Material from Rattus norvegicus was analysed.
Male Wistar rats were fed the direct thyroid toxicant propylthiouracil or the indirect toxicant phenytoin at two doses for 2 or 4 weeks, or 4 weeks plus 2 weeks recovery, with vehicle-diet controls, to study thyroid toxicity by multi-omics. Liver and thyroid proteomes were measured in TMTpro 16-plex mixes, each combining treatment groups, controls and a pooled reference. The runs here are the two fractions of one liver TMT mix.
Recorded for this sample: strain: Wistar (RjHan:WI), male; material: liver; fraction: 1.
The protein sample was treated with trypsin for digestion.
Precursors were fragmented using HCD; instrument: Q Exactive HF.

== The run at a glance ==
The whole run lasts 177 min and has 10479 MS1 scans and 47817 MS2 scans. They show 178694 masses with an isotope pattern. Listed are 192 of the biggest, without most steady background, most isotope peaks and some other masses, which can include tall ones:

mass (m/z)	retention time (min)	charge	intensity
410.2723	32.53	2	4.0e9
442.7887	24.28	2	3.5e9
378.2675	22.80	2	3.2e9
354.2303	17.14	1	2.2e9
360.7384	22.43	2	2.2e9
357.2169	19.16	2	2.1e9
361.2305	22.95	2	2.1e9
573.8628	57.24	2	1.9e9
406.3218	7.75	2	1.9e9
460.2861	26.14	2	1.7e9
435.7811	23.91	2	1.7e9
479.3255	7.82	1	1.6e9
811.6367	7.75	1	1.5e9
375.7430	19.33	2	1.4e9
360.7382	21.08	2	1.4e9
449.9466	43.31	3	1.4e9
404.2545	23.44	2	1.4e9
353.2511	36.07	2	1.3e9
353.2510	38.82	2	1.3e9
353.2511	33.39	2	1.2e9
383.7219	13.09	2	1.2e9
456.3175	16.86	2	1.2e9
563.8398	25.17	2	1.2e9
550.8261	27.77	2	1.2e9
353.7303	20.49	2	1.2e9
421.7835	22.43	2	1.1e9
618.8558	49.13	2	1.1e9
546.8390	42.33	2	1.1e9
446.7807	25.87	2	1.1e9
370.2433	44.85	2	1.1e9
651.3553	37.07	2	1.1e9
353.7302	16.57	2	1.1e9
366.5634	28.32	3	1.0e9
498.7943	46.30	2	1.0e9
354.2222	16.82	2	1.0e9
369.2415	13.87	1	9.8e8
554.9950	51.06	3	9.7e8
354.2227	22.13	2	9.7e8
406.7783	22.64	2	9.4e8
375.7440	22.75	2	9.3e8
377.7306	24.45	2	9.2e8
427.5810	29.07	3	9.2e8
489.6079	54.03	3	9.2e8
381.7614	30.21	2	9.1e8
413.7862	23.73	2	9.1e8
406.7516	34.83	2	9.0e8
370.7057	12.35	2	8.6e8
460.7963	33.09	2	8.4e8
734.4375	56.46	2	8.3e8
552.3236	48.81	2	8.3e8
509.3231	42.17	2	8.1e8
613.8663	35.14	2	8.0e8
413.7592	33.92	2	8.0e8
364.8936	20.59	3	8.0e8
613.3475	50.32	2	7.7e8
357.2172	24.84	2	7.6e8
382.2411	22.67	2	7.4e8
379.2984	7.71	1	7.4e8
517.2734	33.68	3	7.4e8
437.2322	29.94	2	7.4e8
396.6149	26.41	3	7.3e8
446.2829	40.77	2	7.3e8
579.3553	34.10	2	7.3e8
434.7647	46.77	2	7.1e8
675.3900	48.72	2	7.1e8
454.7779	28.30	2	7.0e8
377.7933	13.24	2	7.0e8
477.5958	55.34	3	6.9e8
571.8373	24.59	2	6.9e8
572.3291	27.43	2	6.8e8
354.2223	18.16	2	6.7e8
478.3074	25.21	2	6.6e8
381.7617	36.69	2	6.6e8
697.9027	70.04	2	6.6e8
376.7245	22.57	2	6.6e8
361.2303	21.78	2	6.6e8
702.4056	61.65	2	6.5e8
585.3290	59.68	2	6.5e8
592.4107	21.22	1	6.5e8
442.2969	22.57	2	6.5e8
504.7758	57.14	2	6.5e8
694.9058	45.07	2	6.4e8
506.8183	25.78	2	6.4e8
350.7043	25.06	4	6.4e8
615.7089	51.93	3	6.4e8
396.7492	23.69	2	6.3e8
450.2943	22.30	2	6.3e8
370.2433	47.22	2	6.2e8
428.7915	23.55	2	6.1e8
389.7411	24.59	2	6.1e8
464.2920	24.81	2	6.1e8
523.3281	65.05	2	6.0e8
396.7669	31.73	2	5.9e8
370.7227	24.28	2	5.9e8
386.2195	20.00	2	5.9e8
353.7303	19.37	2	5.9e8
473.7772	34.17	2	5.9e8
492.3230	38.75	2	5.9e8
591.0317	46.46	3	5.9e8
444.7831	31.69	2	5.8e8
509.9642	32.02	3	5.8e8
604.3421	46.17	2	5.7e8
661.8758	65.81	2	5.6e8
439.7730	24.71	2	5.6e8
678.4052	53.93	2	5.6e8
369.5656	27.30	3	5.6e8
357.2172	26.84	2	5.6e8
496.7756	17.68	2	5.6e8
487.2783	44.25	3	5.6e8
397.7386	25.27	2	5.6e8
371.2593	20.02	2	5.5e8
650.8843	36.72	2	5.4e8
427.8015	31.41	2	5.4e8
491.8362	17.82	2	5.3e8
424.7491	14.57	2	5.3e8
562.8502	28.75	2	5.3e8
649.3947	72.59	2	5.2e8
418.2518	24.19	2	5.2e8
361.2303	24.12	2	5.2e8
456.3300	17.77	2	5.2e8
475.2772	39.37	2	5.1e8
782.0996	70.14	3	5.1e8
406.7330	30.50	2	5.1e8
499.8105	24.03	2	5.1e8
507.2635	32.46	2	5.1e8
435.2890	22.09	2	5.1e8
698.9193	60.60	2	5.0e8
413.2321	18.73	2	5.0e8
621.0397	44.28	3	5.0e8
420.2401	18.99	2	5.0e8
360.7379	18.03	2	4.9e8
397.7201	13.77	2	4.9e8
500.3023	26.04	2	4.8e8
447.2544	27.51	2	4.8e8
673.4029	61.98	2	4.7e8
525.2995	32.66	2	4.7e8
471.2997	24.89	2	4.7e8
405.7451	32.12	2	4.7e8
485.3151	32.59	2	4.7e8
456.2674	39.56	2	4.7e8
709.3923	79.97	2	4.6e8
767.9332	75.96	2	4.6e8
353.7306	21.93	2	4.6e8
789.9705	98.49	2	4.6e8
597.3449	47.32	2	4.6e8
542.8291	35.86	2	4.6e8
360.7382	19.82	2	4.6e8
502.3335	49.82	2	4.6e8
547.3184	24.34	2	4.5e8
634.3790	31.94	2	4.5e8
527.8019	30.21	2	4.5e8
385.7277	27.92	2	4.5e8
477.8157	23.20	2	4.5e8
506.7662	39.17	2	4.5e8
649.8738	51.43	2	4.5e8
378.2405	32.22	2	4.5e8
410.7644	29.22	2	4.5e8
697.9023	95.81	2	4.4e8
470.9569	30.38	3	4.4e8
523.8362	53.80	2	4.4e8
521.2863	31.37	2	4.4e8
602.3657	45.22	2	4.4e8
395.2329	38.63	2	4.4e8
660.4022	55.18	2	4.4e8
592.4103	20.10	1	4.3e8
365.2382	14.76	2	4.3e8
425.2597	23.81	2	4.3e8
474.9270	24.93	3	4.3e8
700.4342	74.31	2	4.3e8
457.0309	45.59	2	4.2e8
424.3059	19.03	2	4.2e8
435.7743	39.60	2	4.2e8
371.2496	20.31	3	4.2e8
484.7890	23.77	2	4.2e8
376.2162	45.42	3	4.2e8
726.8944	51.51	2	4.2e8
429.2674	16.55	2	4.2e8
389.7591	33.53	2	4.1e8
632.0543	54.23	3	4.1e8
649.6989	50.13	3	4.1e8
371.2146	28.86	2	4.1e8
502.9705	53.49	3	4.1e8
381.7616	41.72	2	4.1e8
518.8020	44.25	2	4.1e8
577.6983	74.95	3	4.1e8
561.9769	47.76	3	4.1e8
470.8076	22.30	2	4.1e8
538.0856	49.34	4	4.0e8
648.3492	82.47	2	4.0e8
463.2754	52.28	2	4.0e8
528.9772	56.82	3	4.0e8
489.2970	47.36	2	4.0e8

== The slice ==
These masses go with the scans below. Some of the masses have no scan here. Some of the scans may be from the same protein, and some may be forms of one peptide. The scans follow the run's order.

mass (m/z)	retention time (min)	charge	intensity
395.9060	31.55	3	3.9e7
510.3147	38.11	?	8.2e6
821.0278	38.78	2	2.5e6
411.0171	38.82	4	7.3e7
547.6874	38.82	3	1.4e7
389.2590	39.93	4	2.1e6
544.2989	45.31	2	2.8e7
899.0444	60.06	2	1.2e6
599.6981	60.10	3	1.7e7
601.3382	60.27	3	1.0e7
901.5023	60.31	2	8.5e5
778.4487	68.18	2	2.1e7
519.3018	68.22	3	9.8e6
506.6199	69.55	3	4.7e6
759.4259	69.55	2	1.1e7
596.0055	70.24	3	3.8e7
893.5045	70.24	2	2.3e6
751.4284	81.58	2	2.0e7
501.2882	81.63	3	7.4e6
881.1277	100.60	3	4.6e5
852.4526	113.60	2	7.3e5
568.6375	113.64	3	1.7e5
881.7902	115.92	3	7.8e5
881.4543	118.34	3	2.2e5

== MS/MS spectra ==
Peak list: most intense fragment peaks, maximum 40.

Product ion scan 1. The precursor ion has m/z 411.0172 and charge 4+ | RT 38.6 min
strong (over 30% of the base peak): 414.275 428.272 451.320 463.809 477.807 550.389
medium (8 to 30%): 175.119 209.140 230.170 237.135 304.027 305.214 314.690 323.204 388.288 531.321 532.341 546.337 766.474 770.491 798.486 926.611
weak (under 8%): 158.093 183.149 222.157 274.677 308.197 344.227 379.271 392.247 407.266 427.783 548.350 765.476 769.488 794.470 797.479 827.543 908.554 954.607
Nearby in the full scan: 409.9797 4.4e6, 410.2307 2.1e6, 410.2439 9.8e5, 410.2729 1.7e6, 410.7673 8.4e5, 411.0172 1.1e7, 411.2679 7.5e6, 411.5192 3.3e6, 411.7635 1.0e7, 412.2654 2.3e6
Possible sequences:
  (tmtpro)-SRPPLVHVK(tmtpro) (very high)
Protein: Sulfotransferase 1A1 (Sult1a1, P17988)
Assigned peaks: 209.140 int VH-CO | 237.135 int VH | 274.677 b2(2+) | 305.214 cleaved tag | 308.197 int PPL | 314.690 b3-NH3(2+) | 323.204 b3(2+) | 344.227 y3(2+) | 392.247 b1 | 407.266 int PPLV | 428.272 b5(2+) | 451.320 y1 | 477.807 b6(2+) | 531.321 b2-NH3 | 546.337 b7(2+) | 548.350 b2 | 550.389 y2 | 769.488 y4-NH3 | 926.611 a6 | 954.607 b6

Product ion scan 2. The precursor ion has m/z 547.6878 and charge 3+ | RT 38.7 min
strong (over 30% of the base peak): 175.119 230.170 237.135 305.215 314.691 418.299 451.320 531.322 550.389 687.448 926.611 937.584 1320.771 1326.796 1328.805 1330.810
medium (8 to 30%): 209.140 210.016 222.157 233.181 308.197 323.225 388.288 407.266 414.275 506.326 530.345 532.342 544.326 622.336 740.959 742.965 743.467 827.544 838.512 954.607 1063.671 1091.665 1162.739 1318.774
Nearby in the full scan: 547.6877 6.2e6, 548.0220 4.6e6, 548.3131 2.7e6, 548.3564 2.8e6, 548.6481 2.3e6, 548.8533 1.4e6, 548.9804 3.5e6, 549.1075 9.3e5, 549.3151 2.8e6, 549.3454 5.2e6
Same neutral mass as scan 1, at another charge and at about the same time. The peaks in common include that scan's b6, y1 and y2.
Possible sequences:
  (tmtpro)-SRPPLVHVK(tmtpro) (low)
Protein: Sulfotransferase 1A1 (Sult1a1, P17988), if the peptide is right
Assigned peaks: 305.215 cleaved tag | 308.197 int PPL | 314.691 b3-NH3(2+) | 407.266 int PPLV | 451.320 y1 | 531.322 b2-NH3 | 544.326 int PPLVH | 550.389 y2 | 687.448 y3 | 838.512 b5-NH3 | 926.611 a6 | 937.584 b6-NH3 | 954.607 b6 | 1063.671 a7 | 1091.665 b7

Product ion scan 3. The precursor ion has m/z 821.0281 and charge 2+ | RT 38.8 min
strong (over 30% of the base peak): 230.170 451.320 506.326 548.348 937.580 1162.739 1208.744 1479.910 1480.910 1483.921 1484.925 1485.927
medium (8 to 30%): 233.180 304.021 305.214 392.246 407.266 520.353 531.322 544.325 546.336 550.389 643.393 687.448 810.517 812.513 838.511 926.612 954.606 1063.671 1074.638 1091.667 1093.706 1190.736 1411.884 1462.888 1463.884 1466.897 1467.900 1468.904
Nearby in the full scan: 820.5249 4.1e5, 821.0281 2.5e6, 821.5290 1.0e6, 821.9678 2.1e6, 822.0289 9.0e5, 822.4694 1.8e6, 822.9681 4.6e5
Same neutral mass as scan 1, in a different charge state and at about the same time. Shared peaks include scan 1's b1, b2, b6, b7(2+), y1 and y2.
Possible sequences:
  (tmtpro)-SRPPLVHVK(tmtpro) (very high)
Protein: Sulfotransferase 1A1 (Sult1a1, P17988)
Assigned peaks: 305.214 cleaved tag | 392.246 b1 | 407.266 int PPLV | 451.320 y1 | 520.353 a2 | 531.322 b2-NH3 | 544.325 int PPLVH | 546.336 b7(2+) | 548.348 b2 | 550.389 y2 | 643.393 int PPLVHV | 687.448 y3 | 812.513 precursor-NH3(2+) | 838.511 b5-NH3 | 926.612 a6 | 937.580 b6-NH3 | 954.606 b6 | 1063.671 a7 | 1074.638 b7-NH3 | 1091.667 b7 | 1093.706 y7 | 1162.739 a8 | 1190.736 b8

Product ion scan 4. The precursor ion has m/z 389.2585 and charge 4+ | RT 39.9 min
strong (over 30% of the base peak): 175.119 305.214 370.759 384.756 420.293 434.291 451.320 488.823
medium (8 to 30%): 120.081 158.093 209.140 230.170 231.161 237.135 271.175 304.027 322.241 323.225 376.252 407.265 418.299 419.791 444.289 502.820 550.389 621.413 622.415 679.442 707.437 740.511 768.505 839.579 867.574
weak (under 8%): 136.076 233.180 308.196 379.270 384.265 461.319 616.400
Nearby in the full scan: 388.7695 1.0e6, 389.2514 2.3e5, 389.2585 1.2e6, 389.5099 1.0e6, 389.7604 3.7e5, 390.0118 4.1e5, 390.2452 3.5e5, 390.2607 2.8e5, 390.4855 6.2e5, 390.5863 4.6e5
Relative to scan 1, this peptide measures about 87.03 Da lighter. Shared peaks include scan 1's y1 and y2. Shifted by that mass, divided by the ion's charge: scan 1's b2 to 461.319 (b1 here), b2(2+) to 231.161 (b1(2+) here), b5(2+) to 384.756 (b4(2+) here), b6 to 867.574 (b5 here), b6(2+) to 434.291 (b5(2+) here).
Possible sequences:
  (tmtpro)-RPPLVHVK(tmtpro) (very high)
Protein: Sulfotransferase 1A1 (Sult1a1, P17988)
Assigned peaks: 231.161 b1(2+) | 271.175 b2-NH3(2+) | 305.214 cleaved tag | 308.196 int PPL | 384.756 b4(2+) | 407.265 int PPLV | 434.291 b5(2+) | 451.320 y1 | 461.319 b1 | 502.820 b6(2+) | 550.389 y2 | 740.511 a4 | 768.505 b4 | 839.579 a5 | 867.574 b5

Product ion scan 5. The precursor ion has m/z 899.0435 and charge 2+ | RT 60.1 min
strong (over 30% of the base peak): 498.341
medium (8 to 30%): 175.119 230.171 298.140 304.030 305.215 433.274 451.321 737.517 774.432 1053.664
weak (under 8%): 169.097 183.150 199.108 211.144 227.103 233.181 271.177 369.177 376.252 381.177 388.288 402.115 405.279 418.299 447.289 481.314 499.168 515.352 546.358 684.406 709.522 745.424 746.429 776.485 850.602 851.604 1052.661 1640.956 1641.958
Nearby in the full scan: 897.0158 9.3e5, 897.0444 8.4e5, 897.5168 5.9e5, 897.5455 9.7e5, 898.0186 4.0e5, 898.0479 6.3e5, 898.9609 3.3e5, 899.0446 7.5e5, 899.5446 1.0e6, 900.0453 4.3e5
Possible sequences:
  (tmtpro)-K(tmtpro)ISDYMK(tmtpro) (high)
Protein: Glutathione S-transferase Mu 2 (Gstm2, P08010) (or a close relative)
Assigned peaks: 305.215 cleaved tag | 451.321 y1 | 709.522 a1 | 737.517 b1 | 745.424 y3 | 850.602 b2 | 851.604 b2 M+1 | 1052.661 b4

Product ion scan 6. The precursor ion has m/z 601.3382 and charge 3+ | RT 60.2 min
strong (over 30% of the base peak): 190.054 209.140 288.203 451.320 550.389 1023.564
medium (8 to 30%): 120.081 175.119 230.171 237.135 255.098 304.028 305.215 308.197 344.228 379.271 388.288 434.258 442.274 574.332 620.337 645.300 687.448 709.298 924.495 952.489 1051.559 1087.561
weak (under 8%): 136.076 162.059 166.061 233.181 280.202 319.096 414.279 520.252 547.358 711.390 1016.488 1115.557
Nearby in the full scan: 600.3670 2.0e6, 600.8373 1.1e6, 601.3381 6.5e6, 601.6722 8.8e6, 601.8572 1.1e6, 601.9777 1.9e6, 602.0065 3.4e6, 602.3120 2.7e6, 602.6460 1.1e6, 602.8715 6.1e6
Against scan 3, this peptide measures about 160.95 Da heavier. The peaks in common include that scan's y1, y2 and y3. Shifted by that mass: scan 3's b2 to 709.298 (b5 here), b6 to 1115.557 (b9 here).
Possible sequences:
  (ac)-M(ox)EFSRPPLVHVK(tmtpro) (very high)
Protein: Sulfotransferase 1A1 (Sult1a1, P17988)
Assigned peaks: 120.081 Imm-F | 162.059 a1 | 190.054 b1 | 255.098 b2-CH4SO | 305.215 cleaved tag | 308.197 int PPL | 319.096 b2 | 344.228 y3(2+) | 451.320 y1 | 520.252 int EFSR | 547.358 y7(2+) | 550.389 y2 | 645.300 b5-CH4SO | 687.448 y3 | 709.298 b5 | 952.489 b8-CH4SO | 1016.488 b8 | 1051.559 b9-CH4SO | 1087.561 a9 | 1115.557 b9

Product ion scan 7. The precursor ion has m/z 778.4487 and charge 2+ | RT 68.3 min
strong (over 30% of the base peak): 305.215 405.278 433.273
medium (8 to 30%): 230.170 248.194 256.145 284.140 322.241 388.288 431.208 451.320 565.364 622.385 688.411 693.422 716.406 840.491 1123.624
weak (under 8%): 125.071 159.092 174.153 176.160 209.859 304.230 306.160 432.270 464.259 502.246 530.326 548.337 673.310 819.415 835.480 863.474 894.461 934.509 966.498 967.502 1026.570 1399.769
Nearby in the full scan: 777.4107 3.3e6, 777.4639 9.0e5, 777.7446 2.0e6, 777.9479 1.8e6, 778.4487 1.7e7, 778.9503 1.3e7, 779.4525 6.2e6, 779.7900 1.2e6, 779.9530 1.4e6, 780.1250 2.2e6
Possible sequences:
  (tmtpro)-QPWFAGNK(tmtpro) (very high)
Protein: Glutathione S-transferase Mu 2 (Gstm2, P08010)
Assigned peaks: 159.092 Imm-W | 256.145 int PW-CO | 284.140 int PW | 305.215 cleaved tag | 405.278 a1 | 431.208 int PWF | 433.273 b1 | 451.320 y1 | 502.246 int PWFA | 530.326 b2 | 548.337 y2-NH3 | 565.364 y2 | 622.385 y3 | 673.310 int PWFAGN | 688.411 a3 | 693.422 y4 | 716.406 b3 | 835.480 a4 | 840.491 y5 | 863.474 b4 | 934.509 b5 | 1026.570 y6 | 1123.624 y7

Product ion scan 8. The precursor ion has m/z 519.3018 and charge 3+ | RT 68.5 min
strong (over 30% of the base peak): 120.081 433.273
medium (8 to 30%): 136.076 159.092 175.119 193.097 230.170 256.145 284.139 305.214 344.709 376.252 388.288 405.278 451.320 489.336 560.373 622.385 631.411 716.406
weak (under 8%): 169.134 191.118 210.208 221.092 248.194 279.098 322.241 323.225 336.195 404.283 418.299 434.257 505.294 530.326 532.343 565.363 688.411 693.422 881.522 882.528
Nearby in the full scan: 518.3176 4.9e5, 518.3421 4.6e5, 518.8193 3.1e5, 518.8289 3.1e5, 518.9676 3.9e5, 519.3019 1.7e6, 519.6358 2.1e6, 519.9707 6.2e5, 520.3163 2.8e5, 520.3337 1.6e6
The same neutral mass as scan 7, in a different charge state and at about the same time. Recurring here: that scan's b1, b2, b3, y1, y2, y3 and y4.
Possible sequences:
  (tmtpro)-QPWFAGNK(tmtpro) (very high)
Protein: Glutathione S-transferase Mu 2 (Gstm2, P08010)
Assigned peaks: 120.081 Imm-F | 159.092 Imm-W | 256.145 int PW-CO | 284.139 int PW | 305.214 cleaved tag | 405.278 a1 | 433.273 b1 | 451.320 y1 | 530.326 b2 | 565.363 y2 | 622.385 y3 | 688.411 a3 | 693.422 y4 | 716.406 b3

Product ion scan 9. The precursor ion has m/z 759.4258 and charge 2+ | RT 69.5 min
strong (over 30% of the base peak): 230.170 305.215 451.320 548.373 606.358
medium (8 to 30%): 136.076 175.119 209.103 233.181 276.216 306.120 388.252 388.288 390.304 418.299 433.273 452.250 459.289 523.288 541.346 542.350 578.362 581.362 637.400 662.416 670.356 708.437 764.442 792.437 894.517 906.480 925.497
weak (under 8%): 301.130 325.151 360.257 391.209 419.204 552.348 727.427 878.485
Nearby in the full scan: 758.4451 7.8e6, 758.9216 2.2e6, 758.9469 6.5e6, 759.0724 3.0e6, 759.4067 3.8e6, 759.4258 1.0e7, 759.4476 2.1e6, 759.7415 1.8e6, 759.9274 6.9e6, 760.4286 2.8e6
Possible sequences:
  (tmtpro)-M(ox)AFWNPK(tmtpro) (very high)
Protein: Glutathione S-transferase Mu 2 (Gstm2, P08010)
Assigned peaks: 305.215 cleaved tag | 451.320 y1 | 452.250 b1 | 459.289 b2-CH4SO | 523.288 b2 | 548.373 y2 | 606.358 b3-CH4SO | 662.416 y3 | 670.356 b3 | 727.427 precursor-CH4SO(2+) | 792.437 b4-CH4SO | 906.480 b5-CH4SO

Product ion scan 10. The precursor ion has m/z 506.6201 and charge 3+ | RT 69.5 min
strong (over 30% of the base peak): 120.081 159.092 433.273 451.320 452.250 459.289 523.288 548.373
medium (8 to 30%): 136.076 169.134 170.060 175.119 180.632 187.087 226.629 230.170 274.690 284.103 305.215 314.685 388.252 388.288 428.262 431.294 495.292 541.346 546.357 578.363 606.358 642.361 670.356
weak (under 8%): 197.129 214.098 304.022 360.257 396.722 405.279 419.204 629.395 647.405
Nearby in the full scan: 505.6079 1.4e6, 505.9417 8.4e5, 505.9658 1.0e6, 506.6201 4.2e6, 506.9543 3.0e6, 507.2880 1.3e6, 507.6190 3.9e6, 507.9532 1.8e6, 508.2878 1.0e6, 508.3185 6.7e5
The same neutral mass as scan 9, at another charge and at about the same time. The peaks in common include that scan's b1, b2, b3, y1 and y2.
Possible sequences:
  (tmtpro)-M(ox)AFWNPK(tmtpro) (very high)
Protein: Glutathione S-transferase Mu 2 (Gstm2, P08010)
Assigned peaks: 120.081 Imm-F | 159.092 Imm-W | 274.690 y2(2+) | 305.215 cleaved tag | 451.320 y1 | 452.250 b1 | 459.289 b2-CH4SO | 495.292 a2 | 523.288 b2 | 548.373 y2 | 606.358 b3-CH4SO | 642.361 a3 | 670.356 b3

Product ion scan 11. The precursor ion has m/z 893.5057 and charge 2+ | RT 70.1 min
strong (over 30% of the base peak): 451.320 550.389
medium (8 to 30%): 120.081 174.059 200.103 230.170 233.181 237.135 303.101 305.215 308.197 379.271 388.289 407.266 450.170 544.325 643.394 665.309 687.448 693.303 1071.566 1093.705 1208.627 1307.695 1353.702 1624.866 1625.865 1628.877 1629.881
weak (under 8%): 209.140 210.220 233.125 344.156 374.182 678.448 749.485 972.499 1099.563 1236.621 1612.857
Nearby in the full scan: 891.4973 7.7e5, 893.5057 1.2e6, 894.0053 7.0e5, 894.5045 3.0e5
Relative to scan 6, the neutral mass is about 16.00 Da lighter. Shared peaks include that scan's y1, y2 and y3. Moved by the same mass: that scan's b1 to 174.059, b2 to 303.101, b5 to 693.303, b9 to 1099.563.
Possible sequences:
  (ac)-MEFSRPPLVHVK(tmtpro) (very high)
Protein: Sulfotransferase 1A1 (Sult1a1, P17988)
Assigned peaks: 120.081 Imm-F | 174.059 b1 | 209.140 int VH-CO | 237.135 int VH | 303.101 b2 | 305.215 cleaved tag | 308.197 int PPL | 407.266 int PPLV | 450.170 b3 | 451.320 y1 | 544.325 int PPLVH | 550.389 y2 | 643.394 int PPLVHV | 665.309 a5 | 687.448 y3 | 693.303 b5 | 1071.566 a9 | 1093.705 y7 | 1099.563 b9 | 1208.627 a10 | 1236.621 b10

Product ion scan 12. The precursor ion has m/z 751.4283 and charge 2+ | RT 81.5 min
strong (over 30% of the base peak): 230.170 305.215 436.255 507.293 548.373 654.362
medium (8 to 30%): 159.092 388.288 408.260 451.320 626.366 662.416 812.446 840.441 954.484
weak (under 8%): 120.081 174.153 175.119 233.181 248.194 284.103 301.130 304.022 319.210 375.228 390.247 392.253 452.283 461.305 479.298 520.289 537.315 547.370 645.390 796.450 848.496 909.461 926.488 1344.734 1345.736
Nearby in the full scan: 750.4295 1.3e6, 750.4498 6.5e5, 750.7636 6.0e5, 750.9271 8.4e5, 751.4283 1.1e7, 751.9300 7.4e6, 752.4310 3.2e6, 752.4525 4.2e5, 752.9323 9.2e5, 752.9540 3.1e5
Compared with scan 9, the neutral mass is about 15.99 Da lighter. The peaks in common include that scan's y1, y2 and y3. Shifted by that mass: that scan's b1 to 436.255, b2 to 507.293, b3 to 654.362.
Possible sequences:
  (tmtpro)-MAFWNPK(tmtpro) (very high)
Protein: Glutathione S-transferase Mu 2 (Gstm2, P08010)
Assigned peaks: 120.081 Imm-F | 159.092 Imm-W | 301.130 int WN | 305.215 cleaved tag | 408.260 a1 | 436.255 b1 | 451.320 y1 | 479.298 a2 | 507.293 b2 | 548.373 y2 | 626.366 a3 | 645.390 y3-NH3 | 654.362 b3 | 662.416 y3 | 812.446 a4 | 840.441 b4 | 848.496 y4 | 926.488 a5 | 954.484 b5

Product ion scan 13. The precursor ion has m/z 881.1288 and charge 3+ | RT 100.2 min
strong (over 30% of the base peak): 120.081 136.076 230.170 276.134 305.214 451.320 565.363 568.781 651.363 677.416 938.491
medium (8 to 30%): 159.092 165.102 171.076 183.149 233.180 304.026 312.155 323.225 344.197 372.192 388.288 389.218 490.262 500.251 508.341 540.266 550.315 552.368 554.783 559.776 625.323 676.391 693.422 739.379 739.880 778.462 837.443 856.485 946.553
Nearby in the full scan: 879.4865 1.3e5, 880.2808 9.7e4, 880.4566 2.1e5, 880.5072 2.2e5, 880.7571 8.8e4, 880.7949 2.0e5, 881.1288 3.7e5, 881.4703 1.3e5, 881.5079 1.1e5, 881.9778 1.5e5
Possible sequences:
  (tmtpro)-SGTTWM(ox)SEILDMIYQGGK(tmtpro) (low)
  (tmtpro)-SGTTWMSEILDM(ox)IYQGGK(tmtpro) (very low)
Positional isomers that this scan does not fully resolve.
Protein: Sulfotransferase 1A1 (Sult1a1, P17988)
Assigned peaks (best match): 136.076 Imm-Y | 159.092 Imm-W | 305.214 cleaved tag | 451.320 y1 | 508.341 y2 | 550.315 b3 | 565.363 y3 | 651.363 b4 | 676.391 y4-NH3 | 693.422 y4 | 837.443 b5 | 856.485 y5

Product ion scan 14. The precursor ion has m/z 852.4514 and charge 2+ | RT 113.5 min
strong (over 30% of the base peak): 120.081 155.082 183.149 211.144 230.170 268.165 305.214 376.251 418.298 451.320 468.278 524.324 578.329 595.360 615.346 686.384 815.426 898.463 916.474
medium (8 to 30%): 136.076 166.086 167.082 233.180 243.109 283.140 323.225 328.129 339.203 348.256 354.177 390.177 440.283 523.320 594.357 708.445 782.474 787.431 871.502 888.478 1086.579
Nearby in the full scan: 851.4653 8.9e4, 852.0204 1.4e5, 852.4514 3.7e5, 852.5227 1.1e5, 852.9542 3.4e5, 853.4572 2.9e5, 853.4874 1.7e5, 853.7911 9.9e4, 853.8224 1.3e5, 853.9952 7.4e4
Possible sequences:
  (tmtpro)-YFAETIGPLQNF (very high)
Protein: Sulfotransferase 1A1 (Sult1a1, P17988)
Assigned peaks: 120.081 Imm-F | 136.076 Imm-Y | 166.086 y1 | 268.165 int IGP | 305.214 cleaved tag | 339.203 int PLQ | 390.177 y3-H2O | 440.283 a1 | 468.278 b1 | 615.346 b2 | 686.384 b3 | 787.431 a4 | 815.426 b4 | 888.478 a5 | 898.463 b5-H2O | 916.474 b5 | 1086.579 b7

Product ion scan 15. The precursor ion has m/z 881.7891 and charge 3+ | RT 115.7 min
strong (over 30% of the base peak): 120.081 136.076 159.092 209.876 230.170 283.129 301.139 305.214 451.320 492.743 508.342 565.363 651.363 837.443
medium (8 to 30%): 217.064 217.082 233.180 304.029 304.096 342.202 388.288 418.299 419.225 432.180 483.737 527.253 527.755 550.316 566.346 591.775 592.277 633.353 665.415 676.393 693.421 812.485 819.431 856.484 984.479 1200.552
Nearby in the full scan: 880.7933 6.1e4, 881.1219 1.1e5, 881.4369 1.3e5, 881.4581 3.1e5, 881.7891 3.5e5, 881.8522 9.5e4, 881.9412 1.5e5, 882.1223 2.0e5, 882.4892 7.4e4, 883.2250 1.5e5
Possible sequences:
  (tmtpro)-SGTTWM(ox)SEILDMIYQGGK(tmtpro) as its M+2 isotope (very high)
Protein: Sulfotransferase 1A1 (Sult1a1, P17988)
Assigned peaks: 136.076 Imm-Y | 159.092 Imm-W | 217.082 int SE | 305.214 cleaved tag | 342.202 int ILD | 451.320 y1 | 508.342 y2 | 550.316 b3 | 565.363 y3 | 633.353 b4-H2O | 651.363 b4 | 676.393 y4-NH3 | 693.421 y4 | 819.431 b5-H2O | 837.443 b5 | 856.484 y5 | 984.479 b6 | 1200.552 b8

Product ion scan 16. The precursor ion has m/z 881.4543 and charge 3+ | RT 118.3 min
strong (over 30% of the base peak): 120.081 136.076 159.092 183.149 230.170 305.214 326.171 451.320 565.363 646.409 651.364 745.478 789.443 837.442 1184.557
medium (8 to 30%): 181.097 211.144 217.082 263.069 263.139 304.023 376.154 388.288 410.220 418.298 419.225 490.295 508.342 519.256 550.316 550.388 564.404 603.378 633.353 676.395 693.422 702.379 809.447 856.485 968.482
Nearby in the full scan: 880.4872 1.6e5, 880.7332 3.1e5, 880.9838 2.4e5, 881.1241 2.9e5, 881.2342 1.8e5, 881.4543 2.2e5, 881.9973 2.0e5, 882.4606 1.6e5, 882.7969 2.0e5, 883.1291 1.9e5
Possible sequences:
  (tmtpro)-SGTTWMSEILDM(ox)IYQGGK(tmtpro) as its M+1 isotope (very high)
Protein: Sulfotransferase 1A1 (Sult1a1, P17988)
Assigned peaks: 136.076 Imm-Y | 159.092 Imm-W | 217.082 int SE | 263.069 int DM(ox) | 305.214 cleaved tag | 376.154 int LDM(ox) | 451.320 y1 | 508.342 y2 | 550.316 b3 | 565.363 y3 | 633.353 b4-H2O | 651.364 b4 | 676.395 y4-NH3 | 693.422 y4 | 809.447 a5 | 837.442 b5 | 856.485 y5 | 968.482 b6 | 1184.557 b8

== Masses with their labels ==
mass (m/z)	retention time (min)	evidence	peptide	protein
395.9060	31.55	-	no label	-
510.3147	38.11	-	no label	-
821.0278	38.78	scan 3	(tmtpro)-SRPPLVHVK(tmtpro)	Sult1a1
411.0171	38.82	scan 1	(tmtpro)-SRPPLVHVK(tmtpro)	Sult1a1
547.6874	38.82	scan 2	(tmtpro)-SRPPLVHVK(tmtpro) (uncertain)	Sult1a1, if the peptide is right
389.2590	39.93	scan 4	(tmtpro)-RPPLVHVK(tmtpro)	Sult1a1
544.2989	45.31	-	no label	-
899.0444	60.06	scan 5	(tmtpro)-K(tmtpro)ISDYMK(tmtpro)	Gstm2 (or a close relative)
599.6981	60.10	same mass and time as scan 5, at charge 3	(tmtpro)-K(tmtpro)ISDYMK(tmtpro)	Gstm2 (or a close relative)
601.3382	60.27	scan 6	(ac)-M(ox)EFSRPPLVHVK(tmtpro)	Sult1a1
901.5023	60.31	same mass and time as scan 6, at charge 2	(ac)-M(ox)EFSRPPLVHVK(tmtpro)	Sult1a1
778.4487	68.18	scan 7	(tmtpro)-QPWFAGNK(tmtpro)	Gstm2
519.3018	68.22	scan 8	(tmtpro)-QPWFAGNK(tmtpro)	Gstm2
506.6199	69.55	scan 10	(tmtpro)-M(ox)AFWNPK(tmtpro)	Gstm2
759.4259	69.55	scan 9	(tmtpro)-M(ox)AFWNPK(tmtpro)	Gstm2
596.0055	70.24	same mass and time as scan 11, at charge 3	(ac)-MEFSRPPLVHVK(tmtpro)	Sult1a1
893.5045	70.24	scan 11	(ac)-MEFSRPPLVHVK(tmtpro)	Sult1a1
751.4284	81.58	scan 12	(tmtpro)-MAFWNPK(tmtpro)	Gstm2
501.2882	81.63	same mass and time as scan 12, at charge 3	(tmtpro)-MAFWNPK(tmtpro)	Gstm2
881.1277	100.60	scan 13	(tmtpro)-SGTTWM(ox)SEILDMIYQGGK(tmtpro) (site uncertain)	Sult1a1
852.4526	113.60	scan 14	(tmtpro)-YFAETIGPLQNF	Sult1a1
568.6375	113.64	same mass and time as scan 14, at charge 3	(tmtpro)-YFAETIGPLQNF	Sult1a1
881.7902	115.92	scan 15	(tmtpro)-SGTTWM(ox)SEILDMIYQGGK(tmtpro) as its M+2 isotope	Sult1a1
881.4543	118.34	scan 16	(tmtpro)-SGTTWMSEILDM(ox)IYQGGK(tmtpro) as its M+1 isotope	Sult1a1

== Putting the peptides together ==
- Scans 1, 3, 4, 6, 11, 13, 14, 15 and 16: 5 peptides of Sulfotransferase 1A1 (Sult1a1, P17988). These scans cover residues 1-12, 19-30 and 45-62 of its 291 residues. Scan 2 may belong here too.
- Scans 5, 7, 8, 9, 10 and 12: 3 peptides of Glutathione S-transferase Mu 2 (Gstm2, P08010). These scans cover residues 145-152, 193-199 and 212-218 of its 218 residues. 1 of the peptides could also come from a close relative.